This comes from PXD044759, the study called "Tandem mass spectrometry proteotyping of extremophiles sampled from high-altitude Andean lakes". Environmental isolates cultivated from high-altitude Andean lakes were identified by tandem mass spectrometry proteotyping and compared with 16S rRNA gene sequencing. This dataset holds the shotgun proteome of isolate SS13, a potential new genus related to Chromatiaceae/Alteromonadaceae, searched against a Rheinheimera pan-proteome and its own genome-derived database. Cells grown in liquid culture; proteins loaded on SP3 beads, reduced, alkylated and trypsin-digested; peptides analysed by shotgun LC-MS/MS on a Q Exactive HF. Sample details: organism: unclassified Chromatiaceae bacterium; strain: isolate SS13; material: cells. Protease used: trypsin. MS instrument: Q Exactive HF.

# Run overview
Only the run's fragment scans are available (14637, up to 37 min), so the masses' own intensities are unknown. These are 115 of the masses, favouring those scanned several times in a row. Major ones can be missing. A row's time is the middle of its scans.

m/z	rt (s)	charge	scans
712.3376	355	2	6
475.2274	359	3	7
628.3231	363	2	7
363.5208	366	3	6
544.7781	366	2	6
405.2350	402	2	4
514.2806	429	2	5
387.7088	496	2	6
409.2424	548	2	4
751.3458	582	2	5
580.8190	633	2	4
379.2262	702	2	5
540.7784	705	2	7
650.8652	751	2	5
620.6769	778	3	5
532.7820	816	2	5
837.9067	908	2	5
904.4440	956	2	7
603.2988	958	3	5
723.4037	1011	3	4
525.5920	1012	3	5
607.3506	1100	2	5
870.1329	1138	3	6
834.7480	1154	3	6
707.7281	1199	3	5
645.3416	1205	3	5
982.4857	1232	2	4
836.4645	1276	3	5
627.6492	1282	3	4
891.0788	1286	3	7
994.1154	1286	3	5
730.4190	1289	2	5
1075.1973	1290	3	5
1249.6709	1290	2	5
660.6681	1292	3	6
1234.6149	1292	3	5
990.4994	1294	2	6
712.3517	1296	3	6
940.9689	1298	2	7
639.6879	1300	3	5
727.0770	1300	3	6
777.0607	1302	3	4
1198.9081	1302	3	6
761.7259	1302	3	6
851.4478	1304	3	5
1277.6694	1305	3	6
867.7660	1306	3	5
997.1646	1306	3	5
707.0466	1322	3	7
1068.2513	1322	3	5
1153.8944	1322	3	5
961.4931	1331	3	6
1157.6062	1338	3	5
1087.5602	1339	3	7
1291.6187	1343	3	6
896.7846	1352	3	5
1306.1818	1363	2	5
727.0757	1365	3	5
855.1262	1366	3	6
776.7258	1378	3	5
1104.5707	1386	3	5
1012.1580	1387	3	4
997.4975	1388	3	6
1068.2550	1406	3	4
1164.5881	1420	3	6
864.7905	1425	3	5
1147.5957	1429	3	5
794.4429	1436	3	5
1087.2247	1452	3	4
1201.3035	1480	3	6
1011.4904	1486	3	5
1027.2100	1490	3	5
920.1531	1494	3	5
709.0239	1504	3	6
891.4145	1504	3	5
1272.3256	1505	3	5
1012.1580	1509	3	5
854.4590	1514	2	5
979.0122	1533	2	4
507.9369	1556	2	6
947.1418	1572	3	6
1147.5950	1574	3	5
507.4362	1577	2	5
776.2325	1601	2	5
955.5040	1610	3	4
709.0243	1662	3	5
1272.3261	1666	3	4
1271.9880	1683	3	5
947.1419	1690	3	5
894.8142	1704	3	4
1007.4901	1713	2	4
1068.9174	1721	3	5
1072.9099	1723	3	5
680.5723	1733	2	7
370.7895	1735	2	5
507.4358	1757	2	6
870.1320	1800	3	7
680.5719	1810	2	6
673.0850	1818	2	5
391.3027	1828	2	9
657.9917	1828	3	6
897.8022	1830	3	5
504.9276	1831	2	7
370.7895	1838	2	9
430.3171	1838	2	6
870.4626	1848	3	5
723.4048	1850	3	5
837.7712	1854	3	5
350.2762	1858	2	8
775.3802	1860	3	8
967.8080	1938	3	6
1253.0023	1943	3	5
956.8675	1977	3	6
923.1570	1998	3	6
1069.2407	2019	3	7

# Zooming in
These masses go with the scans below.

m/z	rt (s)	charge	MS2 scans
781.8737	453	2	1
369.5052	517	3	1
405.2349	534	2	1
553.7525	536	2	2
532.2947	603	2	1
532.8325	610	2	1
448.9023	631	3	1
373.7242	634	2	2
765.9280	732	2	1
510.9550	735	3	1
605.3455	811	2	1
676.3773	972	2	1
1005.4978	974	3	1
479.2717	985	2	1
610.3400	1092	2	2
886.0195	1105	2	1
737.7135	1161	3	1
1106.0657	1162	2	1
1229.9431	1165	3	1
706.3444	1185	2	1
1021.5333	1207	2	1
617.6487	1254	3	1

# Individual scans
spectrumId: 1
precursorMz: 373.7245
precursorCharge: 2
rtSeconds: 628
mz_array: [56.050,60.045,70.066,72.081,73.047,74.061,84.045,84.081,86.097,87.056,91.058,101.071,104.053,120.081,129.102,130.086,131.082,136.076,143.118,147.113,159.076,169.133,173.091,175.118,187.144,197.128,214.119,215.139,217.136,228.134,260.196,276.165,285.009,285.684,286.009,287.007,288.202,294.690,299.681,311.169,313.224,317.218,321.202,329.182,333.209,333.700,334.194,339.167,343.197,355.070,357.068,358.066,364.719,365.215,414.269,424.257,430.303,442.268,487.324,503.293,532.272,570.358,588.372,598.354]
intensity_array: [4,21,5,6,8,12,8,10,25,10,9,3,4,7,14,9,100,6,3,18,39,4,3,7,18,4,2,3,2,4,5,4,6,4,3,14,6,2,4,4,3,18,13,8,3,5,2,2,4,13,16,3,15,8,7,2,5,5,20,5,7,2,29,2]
Assignments:
y1 147.113
y2 260.196
y3 317.218
y4 430.303
y5 487.324
y6 588.372
y6++ 294.690
b2 159.076
y1-H2O 129.102
y1-NH3 130.086
y6-H2O 570.358
y6-H2O++ 285.684
y7-H2O++ 321.202
a1 60.045
a2 131.082
parent-H2O++ 364.719
parent-NH3++ 365.215
int AT 173.091
int GLG 228.134
int TGLG 329.182
int ATGL 343.197
immonium T 74.061
immonium K-NH3 84.081
immonium L/I 86.097
Best hit: SATGLGLK
Match confidence: very high, 99%

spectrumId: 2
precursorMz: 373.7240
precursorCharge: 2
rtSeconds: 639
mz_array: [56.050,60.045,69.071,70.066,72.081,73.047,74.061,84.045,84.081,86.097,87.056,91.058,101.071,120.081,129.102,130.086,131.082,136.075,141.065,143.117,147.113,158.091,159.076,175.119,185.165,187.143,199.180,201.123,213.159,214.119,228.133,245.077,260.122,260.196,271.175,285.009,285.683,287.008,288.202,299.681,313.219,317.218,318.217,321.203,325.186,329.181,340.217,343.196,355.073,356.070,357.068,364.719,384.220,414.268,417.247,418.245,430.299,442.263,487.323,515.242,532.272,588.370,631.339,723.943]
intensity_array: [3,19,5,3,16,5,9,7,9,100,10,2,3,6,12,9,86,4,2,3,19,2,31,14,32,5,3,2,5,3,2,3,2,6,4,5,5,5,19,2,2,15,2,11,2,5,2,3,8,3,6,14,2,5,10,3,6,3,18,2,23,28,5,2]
The same precursor as scan 1 and at about the same time. Shared peaks include scan 1's b2, y1, y2, y3, y4, y5 and y6.
Assignments:
y1 147.113
y2 260.196
y3 317.218
y4 430.299
y5 487.323
y6 588.370
b2 159.076
b3 260.122
y1-H2O 129.102
y1-NH3 130.086
y6-H2O++ 285.683
y7-H2O++ 321.203
b2-H2O 141.065
a1 60.045
a2 131.082
parent-H2O++ 364.719
int GLG 228.133
int TGLG 329.181
int ATGL 343.196
immonium T 74.061
immonium K-NH3 84.081
immonium L/I 86.097
Best hit: SATGLGLK
Match confidence: very high, 98%

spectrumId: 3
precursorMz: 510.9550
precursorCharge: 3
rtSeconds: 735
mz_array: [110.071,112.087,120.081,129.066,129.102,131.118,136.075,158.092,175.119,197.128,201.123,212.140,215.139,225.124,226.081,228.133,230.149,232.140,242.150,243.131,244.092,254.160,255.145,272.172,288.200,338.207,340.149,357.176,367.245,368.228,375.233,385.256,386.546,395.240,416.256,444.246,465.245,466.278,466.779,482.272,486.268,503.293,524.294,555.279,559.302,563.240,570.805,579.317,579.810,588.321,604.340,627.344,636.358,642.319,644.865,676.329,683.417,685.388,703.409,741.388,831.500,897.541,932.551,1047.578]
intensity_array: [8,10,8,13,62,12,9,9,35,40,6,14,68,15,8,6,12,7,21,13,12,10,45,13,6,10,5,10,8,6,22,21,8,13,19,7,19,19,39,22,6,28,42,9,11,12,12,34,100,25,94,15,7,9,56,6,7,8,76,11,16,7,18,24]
Assignments:
y1 175.119
y2 288.200
y3 375.233
y4 503.293
y5 604.340
y6 703.409
y7 831.500
y7++ 416.256
y8 932.551
y8++ 466.779
y9 1047.578
y9++ 524.294
y10++ 588.321
y11++ 644.865
b2 243.131
y1-NH3 158.092
y4-NH3 486.268
y10-H2O++ 579.317
y10-NH3++ 579.810
b2-H2O 225.124
b3-H2O 338.207
a2 215.139
int VT 201.123
int TK-H2O 212.140
int TK 230.149
int LQ 242.150
int QD 244.092
int LQD 357.176
int DTKV 444.246
immonium R-NH3 112.087
Best hit: EILQDTKVTQSLR
Match confidence: very high, 99%

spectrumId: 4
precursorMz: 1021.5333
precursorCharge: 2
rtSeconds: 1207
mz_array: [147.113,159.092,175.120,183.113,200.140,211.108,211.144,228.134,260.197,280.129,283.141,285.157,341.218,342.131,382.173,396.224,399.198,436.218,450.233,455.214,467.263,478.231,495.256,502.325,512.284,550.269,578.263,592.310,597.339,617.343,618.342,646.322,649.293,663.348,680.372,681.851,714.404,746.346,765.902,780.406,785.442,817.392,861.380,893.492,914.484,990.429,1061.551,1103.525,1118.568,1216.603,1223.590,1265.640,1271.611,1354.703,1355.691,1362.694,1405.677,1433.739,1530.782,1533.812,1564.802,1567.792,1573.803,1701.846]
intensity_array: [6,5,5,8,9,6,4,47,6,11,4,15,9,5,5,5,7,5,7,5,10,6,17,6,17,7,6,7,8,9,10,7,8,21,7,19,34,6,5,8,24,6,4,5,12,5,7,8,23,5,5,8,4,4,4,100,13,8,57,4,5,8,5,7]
Assignments:
y1 147.113
y2 260.197
y4 502.325
y6 714.404
y7 785.442
y8 914.484
y9 1061.551
y10 1118.568
y11 1265.640
y12 1362.694
y12++ 681.851
y13 1433.739
y14 1530.782
y14++ 765.902
y16 1701.846
b2 228.134
b3 341.218
b5 512.284
b7 680.372
b2-NH3 211.108
b5-NH3 495.256
b6-NH3 592.310
b7-NH3 663.348
a2 200.140
int NPA 283.141
int NIG 285.157
int PDE 342.131
int NIGN 399.198
int PDEI 455.214
int PFGFE 578.263
Best hit: LNIGNPAPFGFEAPDEILK
Match confidence: very high, 99%

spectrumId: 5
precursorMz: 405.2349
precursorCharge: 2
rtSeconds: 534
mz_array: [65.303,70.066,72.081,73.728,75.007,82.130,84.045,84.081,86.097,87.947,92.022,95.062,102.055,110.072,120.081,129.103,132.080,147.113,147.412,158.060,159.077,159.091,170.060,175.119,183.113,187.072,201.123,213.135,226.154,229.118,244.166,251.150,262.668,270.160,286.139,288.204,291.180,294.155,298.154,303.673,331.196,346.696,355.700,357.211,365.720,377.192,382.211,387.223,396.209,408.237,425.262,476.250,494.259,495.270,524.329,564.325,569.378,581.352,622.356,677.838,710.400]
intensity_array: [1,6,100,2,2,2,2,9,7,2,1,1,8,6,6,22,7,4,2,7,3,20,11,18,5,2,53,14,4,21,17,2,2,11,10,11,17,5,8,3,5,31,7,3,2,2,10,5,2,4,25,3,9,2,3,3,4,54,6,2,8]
Assignments:
y1 175.119
y2 288.204
y3 425.262
y4 524.329
y4++ 262.668
y5 581.352
y5++ 291.180
y6 710.400
y6++ 355.700
b2 229.118
b3 286.139
y3-NH3 408.237
y5-NH3 564.325
y6-H2O++ 346.696
a2 201.123
int EG-CO 159.077
int EG 187.072
int HL 251.150
int GVH 294.155
immonium V 72.081
immonium E-H2O 84.045
immonium L/I 86.097
immonium E 102.055
immonium H 110.072
Best hit: VEGVHLR
Match confidence: high, 90%

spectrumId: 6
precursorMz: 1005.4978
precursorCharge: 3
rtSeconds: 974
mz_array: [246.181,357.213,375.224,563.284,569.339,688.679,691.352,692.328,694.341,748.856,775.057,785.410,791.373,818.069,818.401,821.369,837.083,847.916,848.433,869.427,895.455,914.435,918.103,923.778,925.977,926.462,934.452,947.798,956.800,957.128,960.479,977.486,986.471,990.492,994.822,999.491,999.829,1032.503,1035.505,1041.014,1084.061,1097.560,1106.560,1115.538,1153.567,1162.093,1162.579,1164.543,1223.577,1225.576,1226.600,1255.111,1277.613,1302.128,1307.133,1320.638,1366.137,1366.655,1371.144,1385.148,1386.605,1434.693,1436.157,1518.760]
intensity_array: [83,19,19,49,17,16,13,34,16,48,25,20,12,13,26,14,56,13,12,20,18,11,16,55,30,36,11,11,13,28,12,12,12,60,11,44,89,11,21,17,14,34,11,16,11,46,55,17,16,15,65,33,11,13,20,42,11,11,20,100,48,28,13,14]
Assignments:
y2 246.181
y3 375.224
y5 563.284
y6 692.328
y7 821.369
y8 934.452
y9 1035.505
y10 1164.543
y11 1277.613
y13 1518.760
y15++ 895.455
y19++ 1115.538
y21++ 1223.577
b5 569.339
b7 785.410
b11 1225.576
b12++ 691.352
b13++ 748.856
b15++ 869.427
b16++ 925.977
b17++ 990.492
b18++ 1041.014
b19++ 1097.560
b20++ 1162.093
b21++ 1226.600
b22++ 1255.111
b23++ 1320.638
b24++ 1385.148
b25++ 1434.693
y3-H2O 357.213
b18-NH3++ 1032.503
b20-NH3++ 1153.567
parent-H2O+++ 999.491
parent-NH3+++ 999.829
Best hit: RAVIESESSHERDQLLETLEEGMEVK
Match confidence: very high, 99%

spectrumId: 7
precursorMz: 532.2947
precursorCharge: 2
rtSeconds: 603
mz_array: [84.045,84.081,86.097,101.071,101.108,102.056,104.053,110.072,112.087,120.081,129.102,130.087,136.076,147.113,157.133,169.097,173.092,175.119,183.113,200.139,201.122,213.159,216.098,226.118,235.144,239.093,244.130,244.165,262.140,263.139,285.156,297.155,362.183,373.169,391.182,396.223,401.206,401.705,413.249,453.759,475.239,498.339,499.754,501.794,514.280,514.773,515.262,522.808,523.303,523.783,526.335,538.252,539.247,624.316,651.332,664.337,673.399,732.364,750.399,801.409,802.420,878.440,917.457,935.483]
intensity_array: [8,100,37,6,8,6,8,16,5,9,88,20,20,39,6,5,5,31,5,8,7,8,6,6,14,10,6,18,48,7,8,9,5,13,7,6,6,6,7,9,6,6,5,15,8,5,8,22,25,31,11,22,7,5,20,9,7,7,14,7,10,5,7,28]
Assignments:
y1 147.113
y2 262.140
y3 391.182
y4 538.252
y5 651.332
y6 750.399
y8 935.483
b4 413.249
b5 526.335
b6 673.399
y1-H2O 129.102
y1-NH3 130.087
y2-H2O 244.130
y3-H2O 373.169
b2-NH3 169.097
b3-NH3 297.155
b4-NH3 396.223
a1 101.108
a5 498.339
parent-NH3++ 523.783
int GQV 285.156
immonium E-H2O 84.045
immonium K-NH3 84.081
immonium L/I 86.097
immonium Q 101.071
immonium E 102.056
immonium F 120.081
Best hit: KGQVLFEDK
Match confidence: high, 90%
Could also be: KGQVIFEDK (very low, 10%)
I/L variants: identical fragment masses.

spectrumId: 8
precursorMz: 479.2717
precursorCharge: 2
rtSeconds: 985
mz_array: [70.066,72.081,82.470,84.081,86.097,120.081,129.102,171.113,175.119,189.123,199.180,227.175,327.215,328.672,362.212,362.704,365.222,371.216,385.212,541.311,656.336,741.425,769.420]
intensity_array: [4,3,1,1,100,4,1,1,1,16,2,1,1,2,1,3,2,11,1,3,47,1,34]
Assignments:
y2 189.123
b2 171.113
b3 327.215
b5 541.311
b6 656.336
b6++ 328.672
b7 769.420
b7++ 385.212
a7 741.425
int IL-CO 199.180
int IL 227.175
immonium V 72.081
immonium L/I 86.097
Best hit: GLRVDDILG
Match confidence: moderate, 75%

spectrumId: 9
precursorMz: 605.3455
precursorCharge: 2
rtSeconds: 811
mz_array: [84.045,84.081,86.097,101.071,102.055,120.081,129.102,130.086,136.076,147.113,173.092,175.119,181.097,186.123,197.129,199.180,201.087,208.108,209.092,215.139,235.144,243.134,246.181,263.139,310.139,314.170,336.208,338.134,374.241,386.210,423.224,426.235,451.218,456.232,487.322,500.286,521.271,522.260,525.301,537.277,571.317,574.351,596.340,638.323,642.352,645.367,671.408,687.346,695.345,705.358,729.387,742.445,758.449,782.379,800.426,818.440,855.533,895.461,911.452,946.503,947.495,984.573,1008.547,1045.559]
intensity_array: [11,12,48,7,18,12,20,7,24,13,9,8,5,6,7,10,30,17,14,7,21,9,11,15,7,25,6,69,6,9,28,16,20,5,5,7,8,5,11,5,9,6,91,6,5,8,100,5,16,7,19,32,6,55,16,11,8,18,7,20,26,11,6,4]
Assignments:
y1 147.113
y2 246.181
y3 374.241
y4 487.322
y5 574.351
y6 671.408
y6++ 336.208
y7 742.445
y8 855.533
y9 984.573
y1-H2O 129.102
y1-NH3 130.086
b2-H2O 208.108
b2-NH3 209.092
b3-NH3 338.134
b4-NH3 451.218
b5-H2O 521.271
b5-NH3 522.260
b7-H2O 705.358
b8-H2O 818.440
b9-H2O 946.503
b10-H2O 1045.559
a1 101.071
parent-H2O++ 596.340
int EL-CO 215.139
int EL 243.134
int ELA 314.170
int PSLQ 426.235
int PSLQV 525.301
immonium E-H2O 84.045
immonium K-NH3 84.081
immonium L/I 86.097
immonium E 102.055
Best hit: QPELAPSLQVK
Match confidence: very high, 99%

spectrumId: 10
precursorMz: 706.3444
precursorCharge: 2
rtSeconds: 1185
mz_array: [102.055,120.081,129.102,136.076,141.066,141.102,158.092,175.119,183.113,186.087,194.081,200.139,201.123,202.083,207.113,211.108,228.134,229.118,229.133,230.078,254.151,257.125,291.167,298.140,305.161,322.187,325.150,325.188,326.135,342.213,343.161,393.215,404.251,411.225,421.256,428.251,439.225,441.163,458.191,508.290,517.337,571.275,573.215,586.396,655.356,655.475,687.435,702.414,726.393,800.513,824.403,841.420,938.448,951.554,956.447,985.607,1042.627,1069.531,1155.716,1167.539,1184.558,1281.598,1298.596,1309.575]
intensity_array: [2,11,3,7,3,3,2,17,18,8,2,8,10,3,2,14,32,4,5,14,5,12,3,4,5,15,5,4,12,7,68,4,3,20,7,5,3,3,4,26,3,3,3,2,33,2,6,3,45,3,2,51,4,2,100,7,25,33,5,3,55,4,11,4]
Assignments:
y1 175.119
y2 322.187
y3 421.256
y4 508.290
y5 655.356
y6 726.393
y7 841.420
y8 956.447
y9 1069.531
y10 1184.558
y11 1298.596
b2 228.134
b3 343.161
b5 571.275
y1-NH3 158.092
y2-NH3 305.161
y10-NH3 1167.539
b2-NH3 211.108
b3-H2O 325.150
b3-NH3 326.135
a2 200.139
int DL-CO 201.123
int ND-CO 202.083
int DL 229.118
int ND 230.078
int NDLD 458.191
immonium F 120.081
Best hit: LNDLDDAFSVFR
Match confidence: very high, 99%

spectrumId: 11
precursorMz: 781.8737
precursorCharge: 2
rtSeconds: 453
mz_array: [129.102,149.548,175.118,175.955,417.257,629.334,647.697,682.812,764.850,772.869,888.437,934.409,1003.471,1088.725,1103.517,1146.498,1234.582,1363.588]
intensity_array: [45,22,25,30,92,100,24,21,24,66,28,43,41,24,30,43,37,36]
Assignments:
y1 175.118
y4 417.257
y6 629.334
y8 888.437
y10 1103.517
y11 1234.582
y12 1363.588
b8 934.409
b10 1146.498
parent-H2O++ 772.869
Best hit: KAEMTNMQPDGKGR
Match confidence: very high, 99%

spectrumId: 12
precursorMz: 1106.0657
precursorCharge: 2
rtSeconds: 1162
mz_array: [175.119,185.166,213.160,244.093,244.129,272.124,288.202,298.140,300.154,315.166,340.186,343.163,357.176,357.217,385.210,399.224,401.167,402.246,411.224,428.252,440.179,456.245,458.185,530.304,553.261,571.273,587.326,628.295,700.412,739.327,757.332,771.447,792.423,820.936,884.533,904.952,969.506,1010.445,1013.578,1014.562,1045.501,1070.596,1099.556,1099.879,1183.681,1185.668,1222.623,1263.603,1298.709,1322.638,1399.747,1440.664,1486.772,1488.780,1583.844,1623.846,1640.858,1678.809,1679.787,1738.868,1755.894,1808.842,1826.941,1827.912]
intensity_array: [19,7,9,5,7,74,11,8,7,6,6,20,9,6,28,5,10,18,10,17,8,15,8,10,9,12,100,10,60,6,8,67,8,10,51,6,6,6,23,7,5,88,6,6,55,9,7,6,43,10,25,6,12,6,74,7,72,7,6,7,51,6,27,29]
Assignments:
y1 175.119
y2 288.202
y3 402.246
y4 530.304
y5 587.326
y6 700.412
y7 771.447
y8 884.533
y9 1013.578
y10 1070.596
y11 1183.681
y12 1298.709
y13 1399.747
y14 1486.772
y15 1583.844
y15++ 792.423
y16 1640.858
y16++ 820.936
y17 1755.894
y18 1826.941
b3 272.124
b4 385.210
b5 456.245
b6 571.273
b7 628.295
y16-NH3 1623.846
y17-NH3 1738.868
y18-H2O++ 904.952
b6-H2O 553.261
b11-H2O 1010.445
a3 244.129
a5 428.252
int VL-CO 185.166
int VL 213.160
int ADG 244.093
int LAD 300.154
int GPST 343.163
int LADG 357.176
int DVLA 399.224
int PSTD 401.167
Best hit: GDVLADGPSTDLGELALGQNLR
Match confidence: very high, 99%

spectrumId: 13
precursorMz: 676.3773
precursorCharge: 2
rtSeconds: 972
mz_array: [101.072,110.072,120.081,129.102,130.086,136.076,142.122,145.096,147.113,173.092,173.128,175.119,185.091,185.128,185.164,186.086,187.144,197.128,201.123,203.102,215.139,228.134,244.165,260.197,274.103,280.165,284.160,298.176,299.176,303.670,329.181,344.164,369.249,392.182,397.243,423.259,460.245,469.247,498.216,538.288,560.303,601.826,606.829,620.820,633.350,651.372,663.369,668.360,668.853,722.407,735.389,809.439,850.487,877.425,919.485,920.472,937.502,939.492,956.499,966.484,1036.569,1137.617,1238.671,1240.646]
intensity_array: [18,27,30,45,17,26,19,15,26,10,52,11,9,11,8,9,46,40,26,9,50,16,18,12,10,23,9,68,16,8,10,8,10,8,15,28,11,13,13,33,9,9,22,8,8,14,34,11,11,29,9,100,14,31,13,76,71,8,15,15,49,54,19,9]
Assignments:
y1 147.113
y2 260.197
y3 423.259
y4 538.288
y5 651.372
y6 722.407
y7 809.439
y8 937.502
y8++ 469.247
y9 1036.569
y10 1137.617
y11 1238.671
b2 215.139
y1-H2O 129.102
y1-NH3 130.086
y8-H2O 919.485
y8-NH3 920.472
y8-H2O++ 460.245
y10-H2O++ 560.303
b2-H2O 197.128
b3-H2O 298.176
b4-H2O 397.243
a2 187.144
int TV-CO 173.128
int TT-H2O 185.091
int AI 185.128
int TV 201.123
int TT 203.102
int VQ 228.134
int TVQ 329.181
int IDY 392.182
immonium Q 101.072
immonium Y 136.076
Best hit: ITTVQSAIDYIK
Match confidence: very high, 99%

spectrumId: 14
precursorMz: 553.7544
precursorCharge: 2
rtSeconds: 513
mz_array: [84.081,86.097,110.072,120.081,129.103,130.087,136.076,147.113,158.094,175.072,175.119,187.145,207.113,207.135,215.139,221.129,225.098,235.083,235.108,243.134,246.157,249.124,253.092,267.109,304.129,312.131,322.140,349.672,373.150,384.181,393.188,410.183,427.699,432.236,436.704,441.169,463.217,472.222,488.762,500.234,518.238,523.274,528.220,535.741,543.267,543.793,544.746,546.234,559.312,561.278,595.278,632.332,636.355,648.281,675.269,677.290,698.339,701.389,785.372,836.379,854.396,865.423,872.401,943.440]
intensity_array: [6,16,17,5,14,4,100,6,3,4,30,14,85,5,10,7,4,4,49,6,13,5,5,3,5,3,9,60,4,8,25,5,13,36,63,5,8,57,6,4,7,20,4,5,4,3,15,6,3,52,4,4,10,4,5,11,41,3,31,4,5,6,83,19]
Assignments:
y1 175.119
y2 246.157
y3 432.236
y4 561.278
y5 698.339
y5++ 349.672
y6 785.372
y6++ 393.188
y7 872.401
y7++ 436.704
y8 943.440
y8++ 472.222
b2 235.108
b3 322.140
b5 546.234
b6 675.269
y1-NH3 158.094
y4-H2O 543.267
y6-H2O++ 384.181
y7-H2O 854.396
y7-H2O++ 427.699
y8-H2O++ 463.217
b3-H2O 304.129
b5-H2O 528.220
a2 207.113
a5 518.238
parent-H2O++ 544.746
int SS 175.072
int SH 225.098
int HE 267.109
int SSH 312.131
int SSHE 441.169
immonium H 110.072
immonium Y 136.076
Best hit: YASSHEWAR
Match confidence: very high, 99%

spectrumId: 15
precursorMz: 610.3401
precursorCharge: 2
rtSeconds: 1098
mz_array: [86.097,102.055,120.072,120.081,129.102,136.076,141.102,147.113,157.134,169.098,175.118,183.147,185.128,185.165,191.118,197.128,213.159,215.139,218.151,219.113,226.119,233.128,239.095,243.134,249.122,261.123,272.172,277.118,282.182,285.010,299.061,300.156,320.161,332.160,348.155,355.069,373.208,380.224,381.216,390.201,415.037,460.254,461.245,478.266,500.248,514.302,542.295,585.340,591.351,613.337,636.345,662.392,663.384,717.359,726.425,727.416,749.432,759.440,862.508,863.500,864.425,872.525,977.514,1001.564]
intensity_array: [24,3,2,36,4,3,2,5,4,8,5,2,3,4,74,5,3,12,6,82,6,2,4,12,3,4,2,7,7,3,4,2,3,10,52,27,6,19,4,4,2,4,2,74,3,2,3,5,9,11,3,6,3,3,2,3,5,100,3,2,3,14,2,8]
Assignments:
y1 147.113
y2 218.151
y3 381.216
y4 478.266
y5 591.351
y6 662.392
y7 759.440
y7++ 380.224
y8 872.525
y9 1001.564
b2 219.113
b3 348.155
b4 461.245
y1-H2O 129.102
y4-H2O 460.254
a2 191.118
a3 320.161
int PA-CO 141.102
int AL-CO 157.134
int PA 169.098
int AL 185.128
int EL-CO 215.139
int PY-CO 233.128
int EL 243.134
int FE-CO 249.122
int PY 261.123
int FE 277.118
int LPA 282.182
int PYA 332.160
int FEL 390.201
int PALPY 542.295
int PALPYA 613.337
immonium L/I 86.097
immonium E 102.055
immonium F 120.081
immonium Y 136.076
Best hit: AFELPALPYAK
Match confidence: very high, 99%

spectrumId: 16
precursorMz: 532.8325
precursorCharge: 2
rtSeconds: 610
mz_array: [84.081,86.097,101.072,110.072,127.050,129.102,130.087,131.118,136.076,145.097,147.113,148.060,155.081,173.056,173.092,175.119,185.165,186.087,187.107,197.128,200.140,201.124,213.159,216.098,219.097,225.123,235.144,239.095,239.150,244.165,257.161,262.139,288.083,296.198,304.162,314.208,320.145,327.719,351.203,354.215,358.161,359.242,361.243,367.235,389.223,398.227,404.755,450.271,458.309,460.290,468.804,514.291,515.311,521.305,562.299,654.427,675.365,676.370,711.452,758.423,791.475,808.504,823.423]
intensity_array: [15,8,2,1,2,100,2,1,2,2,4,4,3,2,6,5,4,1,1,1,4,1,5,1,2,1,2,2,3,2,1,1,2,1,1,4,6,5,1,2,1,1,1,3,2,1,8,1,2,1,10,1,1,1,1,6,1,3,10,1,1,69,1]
Assignments:
y1 175.119
y3 359.242
y4 458.309
y6 654.427
y6++ 327.719
y7 711.452
y8 808.504
y8++ 404.755
y9++ 468.804
b3 257.161
b4 354.215
y8-NH3 791.475
y9-NH3++ 460.290
b3-H2O 239.150
a2 101.072
int PVV 296.198
int PGPV 351.203
int PVVA 367.235
int PGPVV 450.271
int PGPVVA 521.305
immonium K-NH3 84.081
immonium L/I 86.097
Best hit: GAKPGPVVALR
Match confidence: high, 95%

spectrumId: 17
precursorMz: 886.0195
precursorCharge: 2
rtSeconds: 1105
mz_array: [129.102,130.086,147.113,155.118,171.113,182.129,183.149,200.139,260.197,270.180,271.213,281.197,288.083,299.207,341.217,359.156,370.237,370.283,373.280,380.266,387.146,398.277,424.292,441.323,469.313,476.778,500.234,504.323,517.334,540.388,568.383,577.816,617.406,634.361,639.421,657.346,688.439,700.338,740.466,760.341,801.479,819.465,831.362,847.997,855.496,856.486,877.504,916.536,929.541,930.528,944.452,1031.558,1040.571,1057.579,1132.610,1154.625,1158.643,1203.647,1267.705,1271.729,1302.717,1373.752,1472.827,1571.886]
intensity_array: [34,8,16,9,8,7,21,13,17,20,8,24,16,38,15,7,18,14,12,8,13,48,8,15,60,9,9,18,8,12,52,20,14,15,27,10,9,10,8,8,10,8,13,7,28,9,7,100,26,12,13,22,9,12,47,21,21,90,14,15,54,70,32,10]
Assignments:
y1 147.113
y2 260.197
y3 373.280
y4 504.323
y5 617.406
y6 688.439
y8 916.536
y9 1031.558
y10 1132.610
y11 1203.647
y12 1302.717
y13 1373.752
y14 1472.827
y15 1571.886
b2 200.139
b3 299.207
b4 398.277
b5 469.313
b6 568.383
b7 639.421
b8 740.466
b9 855.496
b10++ 476.778
b12 1154.625
b12++ 577.816
b13 1267.705
b13++ 634.361
y1-H2O 129.102
y1-NH3 130.086
b2-H2O 182.129
b3-H2O 281.197
b4-H2O 380.266
a3 271.213
a4 370.283
a6 540.388
parent-NH3++ 877.504
int AV 171.113
int AVV 270.180
int AVVA 341.217
int PMALML 657.346
Best hit: KAVVAVATDPMALMLLK
Match confidence: high, 90%

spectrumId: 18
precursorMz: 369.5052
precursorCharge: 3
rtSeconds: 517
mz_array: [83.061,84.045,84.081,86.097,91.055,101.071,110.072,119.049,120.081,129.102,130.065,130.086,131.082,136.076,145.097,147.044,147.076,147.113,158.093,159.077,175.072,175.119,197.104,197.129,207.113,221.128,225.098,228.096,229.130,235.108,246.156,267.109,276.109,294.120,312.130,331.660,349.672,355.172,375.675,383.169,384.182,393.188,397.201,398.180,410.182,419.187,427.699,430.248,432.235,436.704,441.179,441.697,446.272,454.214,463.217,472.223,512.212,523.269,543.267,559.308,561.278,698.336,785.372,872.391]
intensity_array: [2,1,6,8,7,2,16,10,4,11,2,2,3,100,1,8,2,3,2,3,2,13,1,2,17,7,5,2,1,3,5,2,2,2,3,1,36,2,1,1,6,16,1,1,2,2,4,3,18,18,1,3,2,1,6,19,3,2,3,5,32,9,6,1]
Same neutral mass as scan 14, in a different charge state and at about the same time. Shared peaks include scan 14's y3, y4, y5, y5++, y6, y6++, y7++ and y8++.
Assignments:
y1 175.119
y2 246.156
y3 432.235
y4 561.278
y5 698.336
y5++ 349.672
y6 785.372
y6++ 393.188
y7++ 436.704
y8++ 472.223
b2 235.108
y1-NH3 158.093
y2-NH3 229.130
y4-H2O 543.267
y6-H2O++ 384.182
y7-H2O++ 427.699
y8-H2O++ 463.217
a2 207.113
int AS-CO 131.082
int SS-CO 147.076
int AS 159.077
int SS 175.072
int SH-CO 197.104
int SH 225.098
int HE 267.109
int SSH-H2O 294.120
int SSH 312.130
int ASSH 383.169
immonium E-H2O 84.045
immonium H 110.072
immonium Y 136.076
Best hit: YASSHEWAR
Match confidence: very high, 99%

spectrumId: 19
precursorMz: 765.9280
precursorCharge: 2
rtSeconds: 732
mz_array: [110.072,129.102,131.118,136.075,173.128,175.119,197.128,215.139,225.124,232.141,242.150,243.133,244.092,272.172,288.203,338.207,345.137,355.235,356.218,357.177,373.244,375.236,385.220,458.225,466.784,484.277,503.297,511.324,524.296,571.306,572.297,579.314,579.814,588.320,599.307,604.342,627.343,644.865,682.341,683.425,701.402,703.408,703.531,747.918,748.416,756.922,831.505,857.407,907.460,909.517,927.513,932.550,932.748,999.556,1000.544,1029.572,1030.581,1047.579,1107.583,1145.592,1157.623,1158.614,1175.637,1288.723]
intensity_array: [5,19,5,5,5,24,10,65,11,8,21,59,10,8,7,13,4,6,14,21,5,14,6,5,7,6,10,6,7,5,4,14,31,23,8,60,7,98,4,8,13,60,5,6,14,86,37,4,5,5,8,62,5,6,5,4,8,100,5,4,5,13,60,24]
Same neutral mass as scan 3, in a different charge state and at about the same time. The peaks in common include that scan's y6, y7, y8, y8++, y9, y9++, y10++ and y11++.
Assignments:
y1 175.119
y2 288.203
y3 375.236
y4 503.297
y5 604.342
y6 703.408
y7 831.505
y8 932.550
y8++ 466.784
y9 1047.579
y9++ 524.296
y10 1175.637
y10++ 588.320
y11 1288.723
y11++ 644.865
y12++ 701.402
b2 243.133
b3 356.218
b4 484.277
b5 599.307
b8 927.513
y9-H2O 1029.572
y10-H2O 1157.623
y10-NH3 1158.614
y10-H2O++ 579.314
y10-NH3++ 579.814
b2-H2O 225.124
b3-H2O 338.207
b6-H2O 682.341
a2 215.139
a5 571.306
parent-H2O++ 756.922
int LQ 242.150
int QD 244.092
int ILQ 355.235
int LQD 357.177
int LQDT 458.225
Best hit: EILQDTKVTQSLR
Match confidence: very high, 99%

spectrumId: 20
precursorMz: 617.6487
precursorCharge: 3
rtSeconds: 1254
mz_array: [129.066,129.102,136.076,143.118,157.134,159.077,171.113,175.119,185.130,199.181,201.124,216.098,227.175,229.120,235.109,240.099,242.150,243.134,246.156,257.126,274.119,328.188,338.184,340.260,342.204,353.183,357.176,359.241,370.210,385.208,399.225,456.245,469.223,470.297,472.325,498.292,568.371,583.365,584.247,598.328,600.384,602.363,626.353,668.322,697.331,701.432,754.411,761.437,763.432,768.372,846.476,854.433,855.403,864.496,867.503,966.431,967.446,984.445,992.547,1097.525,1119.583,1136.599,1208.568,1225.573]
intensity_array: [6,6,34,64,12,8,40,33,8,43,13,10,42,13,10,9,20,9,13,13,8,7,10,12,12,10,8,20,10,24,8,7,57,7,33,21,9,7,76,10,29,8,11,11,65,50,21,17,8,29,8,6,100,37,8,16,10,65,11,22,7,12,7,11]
Assignments:
y1 175.119
y2 338.184
y3 469.223
y4 584.247
y5 697.331
y6 768.372
y7 855.403
y8 984.445
y9 1097.525
y10 1225.573
b2 171.113
b4 385.208
b5 498.292
b6 626.353
b7 754.411
b8 867.503
y8-H2O 966.431
y10-NH3 1208.568
y11-H2O++ 668.322
b11-H2O 1136.599
a2 143.118
a5 470.297
int AL-CO 157.134
int SA 159.077
int AL 185.130
int DI-CO 201.124
int DI 229.120
int IQ 242.150
int LE 243.134
int QQ 257.126
int VDI 328.188
int DIQ 357.176
int IQQ 370.210
int VDIQ 456.245
immonium Y 136.076
Best hit: AVVDIQQLESALDMYR
Match confidence: very high, 99%

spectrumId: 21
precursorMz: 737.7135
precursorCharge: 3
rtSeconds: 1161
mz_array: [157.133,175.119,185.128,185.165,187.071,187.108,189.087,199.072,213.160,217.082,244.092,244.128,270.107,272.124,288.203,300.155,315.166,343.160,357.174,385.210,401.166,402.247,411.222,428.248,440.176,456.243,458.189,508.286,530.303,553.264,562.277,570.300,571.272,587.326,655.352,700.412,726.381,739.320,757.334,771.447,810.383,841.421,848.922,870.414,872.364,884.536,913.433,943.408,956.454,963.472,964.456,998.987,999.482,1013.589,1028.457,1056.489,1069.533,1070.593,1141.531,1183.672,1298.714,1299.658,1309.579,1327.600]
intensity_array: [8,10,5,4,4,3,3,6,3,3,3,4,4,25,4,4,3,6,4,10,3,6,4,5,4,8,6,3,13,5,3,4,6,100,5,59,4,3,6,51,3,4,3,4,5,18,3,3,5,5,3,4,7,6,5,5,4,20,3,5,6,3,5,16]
Same neutral mass as scan 12, at another charge and at about the same time. Shared peaks include that scan's y5, y6, y7, y8, y9, y10, y11 and y12.
Assignments:
y1 175.119
y2 288.203
y3 402.247
y4 530.303
y5 587.326
y6 700.412
y7 771.447
y8 884.536
y9 1013.589
y10 1070.593
y11 1183.672
y12 1298.714
b3 272.124
b4 385.210
b5 456.243
b6 571.272
b10 913.433
b11 1028.457
b12 1141.531
b14 1327.600
y5-NH3 570.300
b6-H2O 553.264
b14-H2O 1309.579
a3 244.128
a5 428.248
int LA-CO 157.133
int LA 185.128
int VL-CO 185.165
int AD 187.071
int ST 189.087
int TD-H2O 199.072
int VL 213.160
int TD 217.082
int ADG 244.092
int DGP 270.107
int LAD 300.155
int GPST 343.160
int LADG 357.174
int PSTD 401.166
Best hit: GDVLADGPSTDLGELALGQNLR
Match confidence: very high, 99%

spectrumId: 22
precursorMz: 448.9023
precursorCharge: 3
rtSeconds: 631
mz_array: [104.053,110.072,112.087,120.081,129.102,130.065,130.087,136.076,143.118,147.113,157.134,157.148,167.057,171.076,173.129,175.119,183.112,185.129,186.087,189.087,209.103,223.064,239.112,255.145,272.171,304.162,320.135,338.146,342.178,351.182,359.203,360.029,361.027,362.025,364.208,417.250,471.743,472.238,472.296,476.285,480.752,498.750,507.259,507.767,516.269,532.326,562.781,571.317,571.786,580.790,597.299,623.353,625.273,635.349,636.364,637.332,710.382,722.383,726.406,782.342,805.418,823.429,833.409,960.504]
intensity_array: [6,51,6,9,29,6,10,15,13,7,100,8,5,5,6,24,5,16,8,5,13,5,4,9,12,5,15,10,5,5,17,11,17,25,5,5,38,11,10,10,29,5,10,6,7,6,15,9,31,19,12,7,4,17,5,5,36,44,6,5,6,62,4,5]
Assignments:
y1 175.119
y2 272.171
y3 359.203
y4 472.296
y5 635.349
y6 722.383
y7 823.429
y8 960.504
y8++ 480.752
y9++ 516.269
y10++ 580.790
y11++ 637.332
b2 185.129
y2-NH3 255.145
y3-NH3 342.178
y7-H2O 805.418
y8-H2O++ 471.743
y8-NH3++ 472.238
y9-H2O++ 507.259
y10-H2O++ 571.786
a2 157.134
int TS-H2O 171.076
int TS 189.087
int AH 209.103
int HT 239.112
int EAH-H2O 320.135
int EAH 338.146
immonium H 110.072
immonium R-NH3 112.087
immonium Y 136.076
Best hit: AIEAHTSYLSPR
Match confidence: very high, 99%

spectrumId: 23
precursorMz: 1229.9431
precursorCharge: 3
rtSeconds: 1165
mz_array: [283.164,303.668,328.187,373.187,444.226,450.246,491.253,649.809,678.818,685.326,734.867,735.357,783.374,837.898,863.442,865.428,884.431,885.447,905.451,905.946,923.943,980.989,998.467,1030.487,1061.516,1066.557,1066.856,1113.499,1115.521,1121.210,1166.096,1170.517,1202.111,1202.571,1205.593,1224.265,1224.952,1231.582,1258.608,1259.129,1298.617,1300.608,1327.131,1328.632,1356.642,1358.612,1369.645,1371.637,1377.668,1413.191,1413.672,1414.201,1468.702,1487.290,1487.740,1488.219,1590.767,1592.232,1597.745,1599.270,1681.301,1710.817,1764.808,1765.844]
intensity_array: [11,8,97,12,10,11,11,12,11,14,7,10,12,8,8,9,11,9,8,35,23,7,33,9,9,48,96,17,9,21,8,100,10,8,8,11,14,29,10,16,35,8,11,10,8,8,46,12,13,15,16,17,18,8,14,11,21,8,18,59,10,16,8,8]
Assignments:
y3 450.246
y6 783.374
y7 884.431
y8 998.467
y9 1113.499
y10 1170.517
y11 1298.617
y11++ 649.809
y12 1369.645
y12++ 685.326
y13 1468.702
y13++ 734.867
y14 1597.745
y15 1710.817
y21++ 1166.096
y23++ 1258.608
y24++ 1327.131
y25++ 1377.668
y26++ 1413.191
y29++ 1599.270
b3 328.187
b4 491.253
b7 863.442
y29-NH3++ 1590.767
b15-H2O++ 837.898
b17-H2O++ 923.943
b18-NH3++ 980.989
parent-NH3+++ 1224.265
int PQF 373.187
int PQFA 444.226
Best hit: DVLYPQFATHNAYTAATILEVAKGDNTGFEFQR
Match confidence: very high, 99%

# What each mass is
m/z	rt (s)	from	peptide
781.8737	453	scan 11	KAEMTNMQPDGKGR
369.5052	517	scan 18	YASSHEWAR
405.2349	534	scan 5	VEGVHLR
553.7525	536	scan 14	YASSHEWAR
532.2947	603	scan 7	KGQVLFEDK
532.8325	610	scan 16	GAKPGPVVALR
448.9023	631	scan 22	AIEAHTSYLSPR
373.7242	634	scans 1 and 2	SATGLGLK
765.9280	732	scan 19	EILQDTKVTQSLR
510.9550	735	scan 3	EILQDTKVTQSLR
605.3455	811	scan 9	QPELAPSLQVK
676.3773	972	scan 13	ITTVQSAIDYIK
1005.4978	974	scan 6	RAVIESESSHERDQLLETLEEGMEVK
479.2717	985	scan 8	GLRVDDILG (uncertain)
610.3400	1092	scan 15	AFELPALPYAK
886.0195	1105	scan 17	KAVVAVATDPMALMLLK
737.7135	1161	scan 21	GDVLADGPSTDLGELALGQNLR
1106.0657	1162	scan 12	GDVLADGPSTDLGELALGQNLR
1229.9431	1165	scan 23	DVLYPQFATHNAYTAATILEVAKGDNTGFEFQR
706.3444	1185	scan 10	LNDLDDAFSVFR
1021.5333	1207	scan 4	LNIGNPAPFGFEAPDEILK
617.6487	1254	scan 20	AVVDIQQLESALDMYR